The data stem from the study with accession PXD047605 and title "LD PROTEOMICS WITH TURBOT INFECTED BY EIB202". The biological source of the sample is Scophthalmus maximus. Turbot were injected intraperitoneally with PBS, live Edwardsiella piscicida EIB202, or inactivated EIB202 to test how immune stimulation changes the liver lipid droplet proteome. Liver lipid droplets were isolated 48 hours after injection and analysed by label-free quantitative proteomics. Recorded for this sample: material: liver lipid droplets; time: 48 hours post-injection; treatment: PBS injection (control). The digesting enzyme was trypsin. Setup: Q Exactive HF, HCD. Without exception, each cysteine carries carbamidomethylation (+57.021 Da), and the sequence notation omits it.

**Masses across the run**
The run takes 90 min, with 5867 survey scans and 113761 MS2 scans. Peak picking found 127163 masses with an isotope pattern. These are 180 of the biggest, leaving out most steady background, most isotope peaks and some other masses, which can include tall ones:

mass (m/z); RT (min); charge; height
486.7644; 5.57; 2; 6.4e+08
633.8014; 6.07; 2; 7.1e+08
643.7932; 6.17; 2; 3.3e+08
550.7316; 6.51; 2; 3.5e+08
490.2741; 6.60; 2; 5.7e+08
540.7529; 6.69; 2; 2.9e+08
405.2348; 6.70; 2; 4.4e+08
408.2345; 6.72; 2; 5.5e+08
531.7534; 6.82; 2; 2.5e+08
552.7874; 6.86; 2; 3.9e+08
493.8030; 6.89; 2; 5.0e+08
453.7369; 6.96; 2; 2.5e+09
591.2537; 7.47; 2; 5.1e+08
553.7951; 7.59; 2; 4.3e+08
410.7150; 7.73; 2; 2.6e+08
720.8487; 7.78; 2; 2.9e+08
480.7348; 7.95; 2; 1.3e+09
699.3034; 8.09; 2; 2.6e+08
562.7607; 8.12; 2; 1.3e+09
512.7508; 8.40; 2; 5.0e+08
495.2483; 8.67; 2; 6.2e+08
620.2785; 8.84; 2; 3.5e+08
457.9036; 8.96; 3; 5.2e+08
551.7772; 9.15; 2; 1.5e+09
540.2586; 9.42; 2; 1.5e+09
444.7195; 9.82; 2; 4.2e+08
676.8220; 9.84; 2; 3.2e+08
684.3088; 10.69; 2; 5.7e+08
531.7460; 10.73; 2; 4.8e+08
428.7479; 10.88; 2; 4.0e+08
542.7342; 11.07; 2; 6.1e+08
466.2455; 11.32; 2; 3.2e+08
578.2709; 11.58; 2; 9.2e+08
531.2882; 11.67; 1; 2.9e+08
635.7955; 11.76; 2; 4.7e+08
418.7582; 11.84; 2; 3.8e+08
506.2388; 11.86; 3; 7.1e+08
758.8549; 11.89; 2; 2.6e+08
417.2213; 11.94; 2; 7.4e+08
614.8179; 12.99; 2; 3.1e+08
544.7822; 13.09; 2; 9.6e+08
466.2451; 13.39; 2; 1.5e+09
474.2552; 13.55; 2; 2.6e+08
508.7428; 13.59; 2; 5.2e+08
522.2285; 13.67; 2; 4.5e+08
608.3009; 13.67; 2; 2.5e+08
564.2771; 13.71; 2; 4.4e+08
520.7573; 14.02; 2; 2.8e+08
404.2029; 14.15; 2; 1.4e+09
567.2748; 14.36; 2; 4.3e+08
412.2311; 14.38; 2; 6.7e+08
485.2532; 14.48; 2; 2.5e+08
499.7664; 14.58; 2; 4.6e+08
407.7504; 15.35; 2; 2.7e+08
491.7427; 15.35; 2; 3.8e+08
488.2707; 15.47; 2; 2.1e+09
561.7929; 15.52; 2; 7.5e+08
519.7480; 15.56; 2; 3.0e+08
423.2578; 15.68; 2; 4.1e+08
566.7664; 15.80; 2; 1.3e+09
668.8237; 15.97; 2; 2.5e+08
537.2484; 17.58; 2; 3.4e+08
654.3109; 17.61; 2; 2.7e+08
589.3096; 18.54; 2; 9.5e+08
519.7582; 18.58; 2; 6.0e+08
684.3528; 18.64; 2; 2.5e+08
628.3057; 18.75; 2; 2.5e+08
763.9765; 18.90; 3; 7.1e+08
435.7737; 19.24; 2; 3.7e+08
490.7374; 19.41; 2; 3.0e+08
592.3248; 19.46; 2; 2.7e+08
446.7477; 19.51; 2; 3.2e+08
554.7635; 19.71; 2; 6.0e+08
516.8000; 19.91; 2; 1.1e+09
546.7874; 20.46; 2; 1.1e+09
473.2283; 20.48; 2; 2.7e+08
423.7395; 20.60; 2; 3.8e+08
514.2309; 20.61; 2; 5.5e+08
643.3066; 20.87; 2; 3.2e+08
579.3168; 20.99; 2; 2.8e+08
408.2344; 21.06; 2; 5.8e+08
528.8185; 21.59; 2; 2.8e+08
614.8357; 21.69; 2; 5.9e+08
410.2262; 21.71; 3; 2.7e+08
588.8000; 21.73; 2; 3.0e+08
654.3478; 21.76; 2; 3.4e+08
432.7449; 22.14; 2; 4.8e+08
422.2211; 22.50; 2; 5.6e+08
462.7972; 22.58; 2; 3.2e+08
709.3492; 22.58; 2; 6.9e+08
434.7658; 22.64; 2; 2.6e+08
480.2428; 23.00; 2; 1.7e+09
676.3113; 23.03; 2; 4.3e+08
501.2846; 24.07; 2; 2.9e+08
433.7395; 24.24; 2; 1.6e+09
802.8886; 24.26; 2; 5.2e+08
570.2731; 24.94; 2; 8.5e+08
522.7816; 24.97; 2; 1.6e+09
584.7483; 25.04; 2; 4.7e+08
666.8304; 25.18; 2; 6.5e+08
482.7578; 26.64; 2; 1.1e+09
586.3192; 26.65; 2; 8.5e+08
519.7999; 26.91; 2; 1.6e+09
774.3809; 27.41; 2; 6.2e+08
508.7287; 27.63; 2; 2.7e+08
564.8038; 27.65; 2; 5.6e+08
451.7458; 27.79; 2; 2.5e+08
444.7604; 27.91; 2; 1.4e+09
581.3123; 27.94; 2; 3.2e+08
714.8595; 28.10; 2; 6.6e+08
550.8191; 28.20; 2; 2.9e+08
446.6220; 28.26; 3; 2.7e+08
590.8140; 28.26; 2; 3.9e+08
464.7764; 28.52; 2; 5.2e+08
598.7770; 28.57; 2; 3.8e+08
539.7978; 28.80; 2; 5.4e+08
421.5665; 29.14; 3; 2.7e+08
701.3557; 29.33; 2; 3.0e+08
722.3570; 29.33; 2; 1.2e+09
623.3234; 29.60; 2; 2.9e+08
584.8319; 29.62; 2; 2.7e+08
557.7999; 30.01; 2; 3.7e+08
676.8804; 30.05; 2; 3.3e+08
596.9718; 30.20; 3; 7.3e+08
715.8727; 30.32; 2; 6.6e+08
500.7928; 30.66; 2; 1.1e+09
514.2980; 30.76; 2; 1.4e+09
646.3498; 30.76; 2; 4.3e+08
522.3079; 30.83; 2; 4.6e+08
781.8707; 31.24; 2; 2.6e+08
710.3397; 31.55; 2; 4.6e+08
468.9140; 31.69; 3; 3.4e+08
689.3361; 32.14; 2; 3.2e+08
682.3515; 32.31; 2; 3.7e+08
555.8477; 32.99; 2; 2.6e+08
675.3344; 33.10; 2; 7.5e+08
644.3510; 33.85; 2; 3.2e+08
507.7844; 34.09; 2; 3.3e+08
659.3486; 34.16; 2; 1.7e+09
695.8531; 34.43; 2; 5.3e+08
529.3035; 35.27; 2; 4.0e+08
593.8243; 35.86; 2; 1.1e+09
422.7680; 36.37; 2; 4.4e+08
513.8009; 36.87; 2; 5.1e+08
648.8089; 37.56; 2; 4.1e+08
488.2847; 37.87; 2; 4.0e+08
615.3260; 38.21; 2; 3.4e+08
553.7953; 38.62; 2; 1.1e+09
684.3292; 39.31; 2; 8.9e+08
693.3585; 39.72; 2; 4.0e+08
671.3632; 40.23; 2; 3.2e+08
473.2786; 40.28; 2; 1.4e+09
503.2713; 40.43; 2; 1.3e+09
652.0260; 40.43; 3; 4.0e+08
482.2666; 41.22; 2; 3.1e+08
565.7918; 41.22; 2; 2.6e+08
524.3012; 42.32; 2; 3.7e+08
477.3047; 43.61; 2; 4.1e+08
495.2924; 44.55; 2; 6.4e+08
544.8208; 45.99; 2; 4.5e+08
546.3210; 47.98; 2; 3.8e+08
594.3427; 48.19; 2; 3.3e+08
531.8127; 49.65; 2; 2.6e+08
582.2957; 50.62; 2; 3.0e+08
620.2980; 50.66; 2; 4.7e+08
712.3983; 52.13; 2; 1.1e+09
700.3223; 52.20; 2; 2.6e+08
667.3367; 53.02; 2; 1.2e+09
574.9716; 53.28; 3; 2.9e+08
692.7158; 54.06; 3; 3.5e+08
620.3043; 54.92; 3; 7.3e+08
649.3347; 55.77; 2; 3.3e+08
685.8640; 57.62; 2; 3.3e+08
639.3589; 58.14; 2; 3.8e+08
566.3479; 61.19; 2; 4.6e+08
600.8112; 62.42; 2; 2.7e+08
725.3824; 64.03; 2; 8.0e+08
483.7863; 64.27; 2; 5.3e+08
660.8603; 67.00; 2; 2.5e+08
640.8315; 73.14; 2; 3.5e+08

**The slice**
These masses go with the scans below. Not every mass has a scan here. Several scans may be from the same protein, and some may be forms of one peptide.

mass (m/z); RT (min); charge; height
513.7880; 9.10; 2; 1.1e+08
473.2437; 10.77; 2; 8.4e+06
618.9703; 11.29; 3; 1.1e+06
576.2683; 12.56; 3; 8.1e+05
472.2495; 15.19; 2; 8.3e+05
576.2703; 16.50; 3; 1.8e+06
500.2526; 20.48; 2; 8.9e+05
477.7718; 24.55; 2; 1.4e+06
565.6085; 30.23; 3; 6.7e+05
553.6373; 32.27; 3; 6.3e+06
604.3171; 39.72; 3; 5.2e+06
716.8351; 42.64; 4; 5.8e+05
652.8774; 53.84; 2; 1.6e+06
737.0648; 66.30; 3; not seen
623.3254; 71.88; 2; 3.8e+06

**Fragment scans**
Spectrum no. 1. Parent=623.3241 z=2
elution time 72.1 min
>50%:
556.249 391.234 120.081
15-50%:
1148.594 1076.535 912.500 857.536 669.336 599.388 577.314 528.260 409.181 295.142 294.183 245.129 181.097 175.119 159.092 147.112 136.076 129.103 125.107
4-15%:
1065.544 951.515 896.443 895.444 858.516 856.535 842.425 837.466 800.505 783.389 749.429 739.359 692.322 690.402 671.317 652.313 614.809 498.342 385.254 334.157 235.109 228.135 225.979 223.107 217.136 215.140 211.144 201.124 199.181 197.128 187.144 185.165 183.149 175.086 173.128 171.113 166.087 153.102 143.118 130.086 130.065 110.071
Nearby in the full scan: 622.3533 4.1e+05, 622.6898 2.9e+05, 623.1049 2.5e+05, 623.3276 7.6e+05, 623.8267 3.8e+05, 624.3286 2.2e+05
Proposed sequence: none found
Some peaks fit a peptide that may have been co-isolated: LSHSWGLNLGSLTLPLR, 3+, precursor 622.02. Ions: 175.119 [y1+]; 201.124 [b2+]; 385.254 [y3+]; 498.342 [y4+]; 599.388 [y5+]; 895.444 [b8+]; 1065.544 [b10+]

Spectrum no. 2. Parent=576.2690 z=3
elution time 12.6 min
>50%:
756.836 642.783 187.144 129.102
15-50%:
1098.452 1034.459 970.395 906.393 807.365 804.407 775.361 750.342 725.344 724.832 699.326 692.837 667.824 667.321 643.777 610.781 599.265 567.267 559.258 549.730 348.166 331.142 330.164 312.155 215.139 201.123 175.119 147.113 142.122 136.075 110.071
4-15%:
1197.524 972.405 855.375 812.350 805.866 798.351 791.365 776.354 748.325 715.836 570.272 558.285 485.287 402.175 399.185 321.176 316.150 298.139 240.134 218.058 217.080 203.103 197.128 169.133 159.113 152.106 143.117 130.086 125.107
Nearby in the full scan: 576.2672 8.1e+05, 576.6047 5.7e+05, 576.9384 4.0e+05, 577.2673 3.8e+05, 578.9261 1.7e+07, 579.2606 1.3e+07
Proposed sequence: LTDLSVQDEEM[Oxidation]M[Oxidation]RK (0.99)
Fragment assignments: 129.102 [y1-H2O+]; 130.086 [y1-NH3+]; 147.113 [y1+]; 187.144 [a2+]; 197.128 [b2-H2O+]; 215.139 [b2+]; 298.139 [internal-DLS-H2O]; 312.155 [b3-H2O+]; 316.150 [internal-DLS]; 330.164 [b3+]; 549.730 [y8++]; 567.267 [y9-CH4SO++]; 570.272 [p-H2O+++]; 599.265 [y9++]; 610.781 [y10-CH4SO++]; 642.783 [y10++]; 667.321 [y11-CH4SO++]; 667.824 [y11-CH4SO++ isotope]; 699.326 [y11++]; 724.832 [y12-CH4SO++]; 748.325 [y12-NH3++]; 756.836 [y12++]; 775.361 [y13-CH4SO++]; 791.365 [y6-CH4SO+]; 798.351 [y13-H2O++]; 807.365 [y13++]; 855.375 [y6+]; 906.393 [y7-CH4SO+]; 970.395 [y7+]; 1034.459 [y8-CH4SO+]; 1098.452 [y8+]; 1197.524 [y9+]

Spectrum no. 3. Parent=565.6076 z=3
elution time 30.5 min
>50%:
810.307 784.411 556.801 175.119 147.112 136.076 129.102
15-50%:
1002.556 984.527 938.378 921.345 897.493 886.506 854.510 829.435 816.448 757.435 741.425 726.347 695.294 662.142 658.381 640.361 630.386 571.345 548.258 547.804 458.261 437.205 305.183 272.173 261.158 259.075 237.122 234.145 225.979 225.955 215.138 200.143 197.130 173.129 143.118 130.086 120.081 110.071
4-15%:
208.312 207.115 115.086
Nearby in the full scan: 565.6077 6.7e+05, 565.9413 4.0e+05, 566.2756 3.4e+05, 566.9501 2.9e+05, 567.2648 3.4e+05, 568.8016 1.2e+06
Proposed sequence: KLTDLSVQDEEMMR (0.99)
Fragment assignments: 175.119 [y1+]; 437.205 [y3+]; 458.261 [b4+]; 571.345 [b5+]; 630.386 [a6+]; 640.361 [b6-H2O+]; 658.381 [b6+]; 695.294 [y5+]; 757.435 [b7+]; 810.307 [y6+]; 921.345 [y7-NH3+]; 938.378 [y7+]

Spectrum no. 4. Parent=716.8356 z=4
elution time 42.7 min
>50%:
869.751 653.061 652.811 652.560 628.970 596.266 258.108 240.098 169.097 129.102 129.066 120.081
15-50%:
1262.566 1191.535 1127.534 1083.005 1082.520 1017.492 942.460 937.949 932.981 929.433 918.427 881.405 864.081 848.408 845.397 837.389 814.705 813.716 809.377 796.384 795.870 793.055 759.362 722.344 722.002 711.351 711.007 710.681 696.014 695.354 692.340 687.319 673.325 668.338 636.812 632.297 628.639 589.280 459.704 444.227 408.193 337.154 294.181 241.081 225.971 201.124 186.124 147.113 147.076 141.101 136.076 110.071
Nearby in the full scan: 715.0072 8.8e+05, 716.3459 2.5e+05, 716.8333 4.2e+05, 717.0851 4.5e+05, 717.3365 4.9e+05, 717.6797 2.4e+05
Proposed sequence: EQPAFQYSSHVSLQAPSGHM[Oxidation]WGTFR (0.90)
Fragment assignments: 110.071 [H immonium]; 120.081 [F immonium]; 136.076 [Y immonium]; 240.098 [b2-H2O+]; 241.081 [b2-NH3+]; 258.108 [b2+]; 337.154 [b3-H2O+]; 408.193 [b4-H2O+]; 596.266 [y10++]; 652.560 [y23++++]; 652.811 [y23++++ isotope]; 653.061 [y23++++ 2nd isotope]; 687.319 [y12-NH3++]; 722.002 [y19+++]; 795.870 [y14++]; 813.716 [y21+++]; 814.705 [b22+++]; 837.389 [b15++]; 845.397 [y15++]; 869.751 [y23+++]; 929.433 [b17++]; 1017.492 [b19-H2O++]; 1082.520 [y19++]; 1127.534 [y10-CH4SO+]; 1191.535 [y10+]; 1262.566 [y11+]

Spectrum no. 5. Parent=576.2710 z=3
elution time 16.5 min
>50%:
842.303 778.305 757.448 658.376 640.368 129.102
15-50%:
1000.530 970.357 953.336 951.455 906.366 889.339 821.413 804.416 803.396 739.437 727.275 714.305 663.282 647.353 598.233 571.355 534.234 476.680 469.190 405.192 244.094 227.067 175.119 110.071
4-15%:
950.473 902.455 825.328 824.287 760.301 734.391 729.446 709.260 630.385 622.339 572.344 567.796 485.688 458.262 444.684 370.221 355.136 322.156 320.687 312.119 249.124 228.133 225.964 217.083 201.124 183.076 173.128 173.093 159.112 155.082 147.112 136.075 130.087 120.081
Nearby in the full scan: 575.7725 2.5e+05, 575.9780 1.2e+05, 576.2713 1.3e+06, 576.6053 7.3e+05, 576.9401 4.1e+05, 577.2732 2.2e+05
Compared with scan 3, the neutral mass is about 31.99 Da heavier. Recurring here: scan 3's b4+, b6+, b7+ and y1+. Moved by the same mass: scan 3's y3+ to 469.190, y5+ to 727.275, y6+ to 842.303, y7+ to 970.357.
Proposed sequence: KLTDLSVQDEEM[Oxidation]M[Oxidation]R (0.99)
Fragment assignments: 173.128 [internal-LS-CO]; 175.119 [y1+]; 201.124 [internal-LS]; 217.083 [internal-TD]; 228.133 [internal-VQ]; 244.094 [internal-QD]; 320.687 [b6-H2O++]; 322.156 [y2+]; 355.136 [y5-H2O++]; 370.221 [b7-H2O++]; 405.192 [y3-CH4SO+]; 458.262 [b4+]; 469.190 [y3+]; 476.680 [y7-H2O++]; 485.688 [y7++]; 534.234 [y4-CH4SO+]; 598.233 [y4+]; 630.385 [a6+]; 640.368 [b6-H2O+]; 658.376 [b6+]; 663.282 [y5-CH4SO+]; 709.260 [y5-H2O+]; 727.275 [y5+]; 729.446 [a7+]; 739.437 [b7-H2O+]; 757.448 [b7+]; 778.305 [y6-CH4SO+]; 824.287 [y6-H2O+]; 842.303 [y6+]; 906.366 [y7-CH4SO+]; 953.336 [y7-NH3+]; 970.357 [y7+]; 1000.530 [b9+]

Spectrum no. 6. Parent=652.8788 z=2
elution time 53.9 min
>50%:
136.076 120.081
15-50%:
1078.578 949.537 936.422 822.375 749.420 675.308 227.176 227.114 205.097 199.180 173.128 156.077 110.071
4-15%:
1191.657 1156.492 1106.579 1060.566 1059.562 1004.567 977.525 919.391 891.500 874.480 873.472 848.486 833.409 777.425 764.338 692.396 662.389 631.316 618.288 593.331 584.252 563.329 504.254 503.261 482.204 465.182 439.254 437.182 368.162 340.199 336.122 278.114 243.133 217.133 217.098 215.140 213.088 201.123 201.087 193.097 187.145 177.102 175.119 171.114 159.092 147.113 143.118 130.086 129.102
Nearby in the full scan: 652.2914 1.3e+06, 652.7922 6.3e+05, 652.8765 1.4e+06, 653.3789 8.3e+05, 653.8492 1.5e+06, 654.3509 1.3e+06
Proposed sequence: ILETVGVFEAVK (0.99)
Fragment assignments: 120.081 [F immonium]; 129.102 [y1-H2O+]; 130.086 [y1-NH3+]; 147.113 [y1+]; 199.180 [a2+]; 227.176 [b2+]; 439.254 [b4-H2O+]; 593.331 [y5+]; 692.396 [y6+]; 749.420 [y7+]; 848.486 [y8+]; 949.537 [y9+]; 1059.562 [b10+]; 1060.566 [y10-H2O+]; 1078.578 [y10+]; 1191.657 [y11+]

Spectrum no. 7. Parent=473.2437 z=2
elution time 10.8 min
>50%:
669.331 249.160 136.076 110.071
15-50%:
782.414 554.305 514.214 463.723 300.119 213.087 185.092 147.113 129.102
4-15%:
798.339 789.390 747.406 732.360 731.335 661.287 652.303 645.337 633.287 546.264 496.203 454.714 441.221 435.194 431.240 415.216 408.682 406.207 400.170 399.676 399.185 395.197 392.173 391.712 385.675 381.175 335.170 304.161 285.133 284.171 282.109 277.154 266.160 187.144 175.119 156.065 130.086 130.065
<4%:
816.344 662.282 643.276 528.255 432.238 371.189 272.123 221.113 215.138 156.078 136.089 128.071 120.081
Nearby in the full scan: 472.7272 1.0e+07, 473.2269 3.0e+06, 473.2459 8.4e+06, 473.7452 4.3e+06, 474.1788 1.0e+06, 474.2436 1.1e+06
Proposed sequence: YLDLHER (0.99)
Fragment assignments: 110.071 [H immonium]; 136.076 [Y immonium]; 175.119 [y1+]; 249.160 [a2+]; 277.154 [b2+]; 304.161 [y2+]; 335.170 [y5++]; 391.712 [y6++]; 441.221 [y3+]; 554.305 [y4+]; 652.303 [y5-NH3+]; 669.331 [y5+]; 782.414 [y6+]

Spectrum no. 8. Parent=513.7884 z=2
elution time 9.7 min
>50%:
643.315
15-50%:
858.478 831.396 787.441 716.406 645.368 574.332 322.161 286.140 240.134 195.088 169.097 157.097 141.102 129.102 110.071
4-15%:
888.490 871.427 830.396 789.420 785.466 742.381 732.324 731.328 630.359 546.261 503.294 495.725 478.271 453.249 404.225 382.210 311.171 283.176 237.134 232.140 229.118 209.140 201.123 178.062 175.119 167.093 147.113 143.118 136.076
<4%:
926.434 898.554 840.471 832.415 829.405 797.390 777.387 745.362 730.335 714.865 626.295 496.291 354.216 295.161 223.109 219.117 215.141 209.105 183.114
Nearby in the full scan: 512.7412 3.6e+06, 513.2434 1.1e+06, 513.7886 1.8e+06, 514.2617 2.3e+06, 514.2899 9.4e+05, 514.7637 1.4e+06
Proposed sequence: none found

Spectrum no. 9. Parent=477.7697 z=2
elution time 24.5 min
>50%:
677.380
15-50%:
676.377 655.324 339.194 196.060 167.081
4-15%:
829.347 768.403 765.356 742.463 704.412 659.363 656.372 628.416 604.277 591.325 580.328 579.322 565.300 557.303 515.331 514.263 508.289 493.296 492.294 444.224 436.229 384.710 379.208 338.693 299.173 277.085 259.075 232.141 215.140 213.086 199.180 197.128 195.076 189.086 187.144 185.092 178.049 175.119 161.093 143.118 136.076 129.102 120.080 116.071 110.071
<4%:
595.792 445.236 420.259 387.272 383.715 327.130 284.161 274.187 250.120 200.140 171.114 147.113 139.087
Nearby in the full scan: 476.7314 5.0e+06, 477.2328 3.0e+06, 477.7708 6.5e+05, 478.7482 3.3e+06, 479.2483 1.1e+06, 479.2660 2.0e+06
Proposed sequence: GIQVLPDGR (0.70)
Fragment assignments: 143.118 [a2+]; 171.114 [b2+]; 175.119 [y1+]; 232.141 [y2+]; 299.173 [b3+]; 383.715 [y7-H2O++]; 444.224 [y4+]; 557.303 [y5+]; 656.372 [y6+]

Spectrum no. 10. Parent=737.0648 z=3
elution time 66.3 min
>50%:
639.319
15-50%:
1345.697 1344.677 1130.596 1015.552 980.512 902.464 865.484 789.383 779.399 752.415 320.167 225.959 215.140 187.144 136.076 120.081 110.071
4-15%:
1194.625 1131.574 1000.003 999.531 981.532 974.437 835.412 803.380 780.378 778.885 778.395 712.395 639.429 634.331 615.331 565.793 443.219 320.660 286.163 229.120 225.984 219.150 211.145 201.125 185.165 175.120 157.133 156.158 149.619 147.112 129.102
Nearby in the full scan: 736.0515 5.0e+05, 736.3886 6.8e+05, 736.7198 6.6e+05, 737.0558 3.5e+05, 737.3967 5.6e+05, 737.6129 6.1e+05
Proposed sequence: DFRPVSSIIDVDILPETHR (0.90)
Fragment assignments: 110.071 [H immonium]; 120.081 [F immonium]; 175.120 [y1+]; 211.145 [internal-LP]; 229.120 [internal-ID]; 320.167 [y5++]; 443.219 [b8-NH3++]; 565.793 [b10++]; 615.331 [b5+]; 639.319 [y5+]; 752.415 [y6+]; 789.383 [b7+]; 865.484 [y7+]; 902.464 [b8+]; 980.512 [y8+]; 1015.552 [b9+]; 1130.596 [b10+]; 1194.625 [y10+]; 1344.677 [b12+]

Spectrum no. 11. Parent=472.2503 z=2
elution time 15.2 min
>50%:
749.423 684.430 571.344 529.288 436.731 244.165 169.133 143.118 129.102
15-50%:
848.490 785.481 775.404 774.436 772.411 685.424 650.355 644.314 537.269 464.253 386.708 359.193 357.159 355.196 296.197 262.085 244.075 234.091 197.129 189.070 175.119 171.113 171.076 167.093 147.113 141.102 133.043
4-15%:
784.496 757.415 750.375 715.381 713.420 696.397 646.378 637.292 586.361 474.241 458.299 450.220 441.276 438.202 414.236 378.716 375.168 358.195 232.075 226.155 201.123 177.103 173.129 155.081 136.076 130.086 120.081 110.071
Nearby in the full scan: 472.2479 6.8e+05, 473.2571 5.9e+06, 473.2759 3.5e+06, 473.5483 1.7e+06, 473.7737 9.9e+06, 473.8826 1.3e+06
Proposed sequence: APGMEPTLK (0.90)
Fragment assignments: 129.102 [y1-H2O+]; 130.086 [y1-NH3+]; 141.102 [a2+]; 147.113 [y1+]; 357.159 [b4+]; 436.731 [y8++]; 458.299 [y4+]; 775.404 [y7+]
Likely also present: GLKDPWAR, 2+, precursor 471.76. Ions: 171.113 [b2+]; 175.119 [y1+]; 414.236 [b4+]; 529.288 [y4+]; 644.314 [y5+]; 772.411 [y6+]

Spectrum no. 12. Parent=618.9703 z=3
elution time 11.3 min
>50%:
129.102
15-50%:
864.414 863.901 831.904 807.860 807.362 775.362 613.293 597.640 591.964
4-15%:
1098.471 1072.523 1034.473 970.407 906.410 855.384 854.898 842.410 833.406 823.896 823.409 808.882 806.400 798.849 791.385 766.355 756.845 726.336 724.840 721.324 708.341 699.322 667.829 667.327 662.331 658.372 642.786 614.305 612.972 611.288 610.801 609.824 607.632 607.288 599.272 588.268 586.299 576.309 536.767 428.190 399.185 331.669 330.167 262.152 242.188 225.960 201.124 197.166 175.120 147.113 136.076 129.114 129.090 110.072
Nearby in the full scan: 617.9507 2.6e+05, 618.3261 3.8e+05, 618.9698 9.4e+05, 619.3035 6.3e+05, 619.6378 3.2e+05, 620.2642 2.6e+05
Compared with scan 5, this peptide measures about 128.10 Da heavier. Shared peaks include that scan's b6+. Moved by the same mass: scan 5's y4+ to 726.336 (y5+ here), y5+ to 855.384 (y6+ here), y6+ to 970.407 (y7+ here), y7+ to 1098.471 (y8+ here).
Proposed sequence: KLTDLSVQDEEM[Oxidation]M[Oxidation]RK (0.99)
Fragment assignments: 129.102 [y1-H2O+]; 129.114 [R immonium]; 147.113 [y1+]; 242.188 [b2+]; 330.167 [internal-LTD]; 428.190 [y6++]; 597.640 [p-CH4SO+++]; 599.272 [y9++]; 612.972 [p-H2O+++]; 613.293 [p-NH3+++]; 642.786 [y10++]; 658.372 [b6+]; 662.331 [y5-CH4SO+]; 667.327 [y11-CH4SO++]; 667.829 [y11-CH4SO++ isotope]; 699.322 [y11++]; 724.840 [y12-CH4SO++]; 726.336 [y5+]; 756.845 [y12++]; 775.362 [y13-CH4SO++]; 798.849 [y13-NH3++]; 807.362 [y13++]; 807.860 [y13++ isotope]; 831.904 [y14-CH4SO++]; 854.898 [b14++]; 855.384 [y6+]; 863.901 [y14++]; 906.410 [y7-CH4SO+]; 970.407 [y7+]; 1098.471 [y8+]

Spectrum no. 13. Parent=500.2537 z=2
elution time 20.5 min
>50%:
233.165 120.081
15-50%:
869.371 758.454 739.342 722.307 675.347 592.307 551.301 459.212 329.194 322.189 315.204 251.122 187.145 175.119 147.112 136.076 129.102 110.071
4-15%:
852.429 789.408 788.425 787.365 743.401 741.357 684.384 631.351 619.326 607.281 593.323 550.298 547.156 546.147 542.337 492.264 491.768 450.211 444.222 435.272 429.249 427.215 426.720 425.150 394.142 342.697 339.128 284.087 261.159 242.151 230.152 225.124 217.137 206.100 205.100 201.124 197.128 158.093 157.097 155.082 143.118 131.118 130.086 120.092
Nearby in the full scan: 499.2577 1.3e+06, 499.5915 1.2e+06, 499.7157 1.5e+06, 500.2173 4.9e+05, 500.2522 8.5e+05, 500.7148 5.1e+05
Proposed sequence: FLM[Oxidation]YNPAK (0.99)
Fragment assignments: 120.081 [F immonium]; 129.102 [y1-H2O+]; 130.086 [y1-NH3+]; 136.076 [Y immonium]; 147.112 [y1+]; 201.124 [y2-NH3+]; 233.165 [a2+]; 261.159 [b2+]; 315.204 [y3+]; 425.150 [internal-M[Oxidation]YN]; 426.720 [y7++]; 429.249 [y4+]; 592.307 [y5+]; 675.347 [y6-CH4SO+]; 722.307 [y6-NH3+]; 739.342 [y6+]; 788.425 [y7-CH4SO+]; 852.429 [y7+]

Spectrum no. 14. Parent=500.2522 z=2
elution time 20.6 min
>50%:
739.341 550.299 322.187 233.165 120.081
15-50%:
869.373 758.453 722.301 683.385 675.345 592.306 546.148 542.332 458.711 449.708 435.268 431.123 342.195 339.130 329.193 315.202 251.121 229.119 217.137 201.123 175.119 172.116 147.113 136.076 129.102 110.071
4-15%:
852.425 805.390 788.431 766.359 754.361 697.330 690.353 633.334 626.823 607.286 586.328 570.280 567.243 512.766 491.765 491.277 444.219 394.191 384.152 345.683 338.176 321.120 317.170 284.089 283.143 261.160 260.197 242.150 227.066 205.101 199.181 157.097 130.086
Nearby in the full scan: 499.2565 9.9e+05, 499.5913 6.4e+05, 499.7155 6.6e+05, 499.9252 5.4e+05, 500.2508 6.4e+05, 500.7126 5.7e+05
The same precursor as scan 13 and at about the same time. Recurring here: scan 13's b2+, y1+, y3+, y5+, y6+ and y7+.
Proposed sequence: FLM[Oxidation]YNPAK (0.99)
Fragment assignments: 120.081 [F immonium]; 129.102 [y1-H2O+]; 130.086 [y1-NH3+]; 136.076 [Y immonium]; 147.113 [y1+]; 201.123 [y2-NH3+]; 233.165 [a2+]; 261.160 [b2+]; 315.202 [y3+]; 592.306 [y5+]; 675.345 [y6-CH4SO+]; 739.341 [y6+]; 788.431 [y7-CH4SO+]; 852.425 [y7+]

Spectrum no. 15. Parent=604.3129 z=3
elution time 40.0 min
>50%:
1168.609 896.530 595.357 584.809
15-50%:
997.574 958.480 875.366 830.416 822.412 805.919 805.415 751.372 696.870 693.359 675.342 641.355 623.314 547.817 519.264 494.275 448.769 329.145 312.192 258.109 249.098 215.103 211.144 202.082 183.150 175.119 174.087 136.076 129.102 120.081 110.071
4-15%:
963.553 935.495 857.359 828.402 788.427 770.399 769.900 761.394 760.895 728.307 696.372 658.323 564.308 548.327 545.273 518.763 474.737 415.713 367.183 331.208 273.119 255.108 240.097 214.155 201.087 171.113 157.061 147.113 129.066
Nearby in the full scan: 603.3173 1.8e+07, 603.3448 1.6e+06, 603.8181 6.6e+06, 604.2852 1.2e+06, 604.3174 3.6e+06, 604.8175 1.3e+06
Proposed sequence: NSAEQLPIQHELFER (0.90)
Fragment assignments: 110.071 [H immonium]; 120.081 [F immonium]; 174.087 [a2+]; 175.119 [y1+]; 183.150 [internal-LP-CO]; 201.087 [internal-AE]; 202.082 [b2+]; 211.144 [internal-LP]; 240.097 [internal-EQ-H2O]; 255.108 [b3-H2O+]; 258.109 [internal-EQ]; 273.119 [b3+]; 329.145 [internal-AEQ]; 415.713 [y6++]; 564.308 [y4+]; 584.809 [y9++]; 641.355 [y10++]; 675.342 [y5-H2O+]; 693.359 [y5+]; 696.372 [y11-H2O++]; 696.870 [y11-NH3++]; 760.895 [y12-H2O++]; 761.394 [y12-NH3++]; 769.900 [y12++]; 770.399 [y12++ isotope]; 805.415 [y13++]; 805.919 [y13++ isotope]; 830.416 [y6+]; 958.480 [y7+]; 1168.609 [y9+]

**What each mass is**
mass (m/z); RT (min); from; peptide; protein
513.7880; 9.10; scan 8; unlabelled; -
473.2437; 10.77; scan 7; YLDLHER; timm10
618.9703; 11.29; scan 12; KLTDLSVQDEEM[Oxidation]M[Oxidation]RK; timm10
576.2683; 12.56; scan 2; LTDLSVQDEEM[Oxidation]M[Oxidation]RK; timm10
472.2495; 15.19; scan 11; APGMEPTLK; CNOT2
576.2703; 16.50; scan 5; KLTDLSVQDEEM[Oxidation]M[Oxidation]R; timm10
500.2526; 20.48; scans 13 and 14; FLM[Oxidation]YNPAK; POLDIP2
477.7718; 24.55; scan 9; GIQVLPDGR (uncertain); CNOT2, if the peptide is right
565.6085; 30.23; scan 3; KLTDLSVQDEEMMR; timm10
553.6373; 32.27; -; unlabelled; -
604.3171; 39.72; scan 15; NSAEQLPIQHELFER; POLDIP2
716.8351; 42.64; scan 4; EQPAFQYSSHVSLQAPSGHM[Oxidation]WGTFR; POLDIP2
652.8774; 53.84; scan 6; ILETVGVFEAVK; POLDIP2
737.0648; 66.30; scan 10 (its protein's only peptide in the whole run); DFRPVSSIIDVDILPETHR; pard6b (rests on one peptide)
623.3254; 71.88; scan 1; unlabelled; -

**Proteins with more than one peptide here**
- Scans 2, 3, 5, 7 and 12: 4 peptides of Mitochondrial import inner membrane translocase subunit (timm10, A0A2U9BQ73). These scans cover residues 58-64 and 68-82 of its 88 residues.
- Scans 4, 6, 13, 14 and 15: 4 peptides of Polymerase delta-interacting protein 2 (POLDIP2, A0A8D3B553). These scans cover residues 86-97, 211-233 and 337-361 of its 394 residues.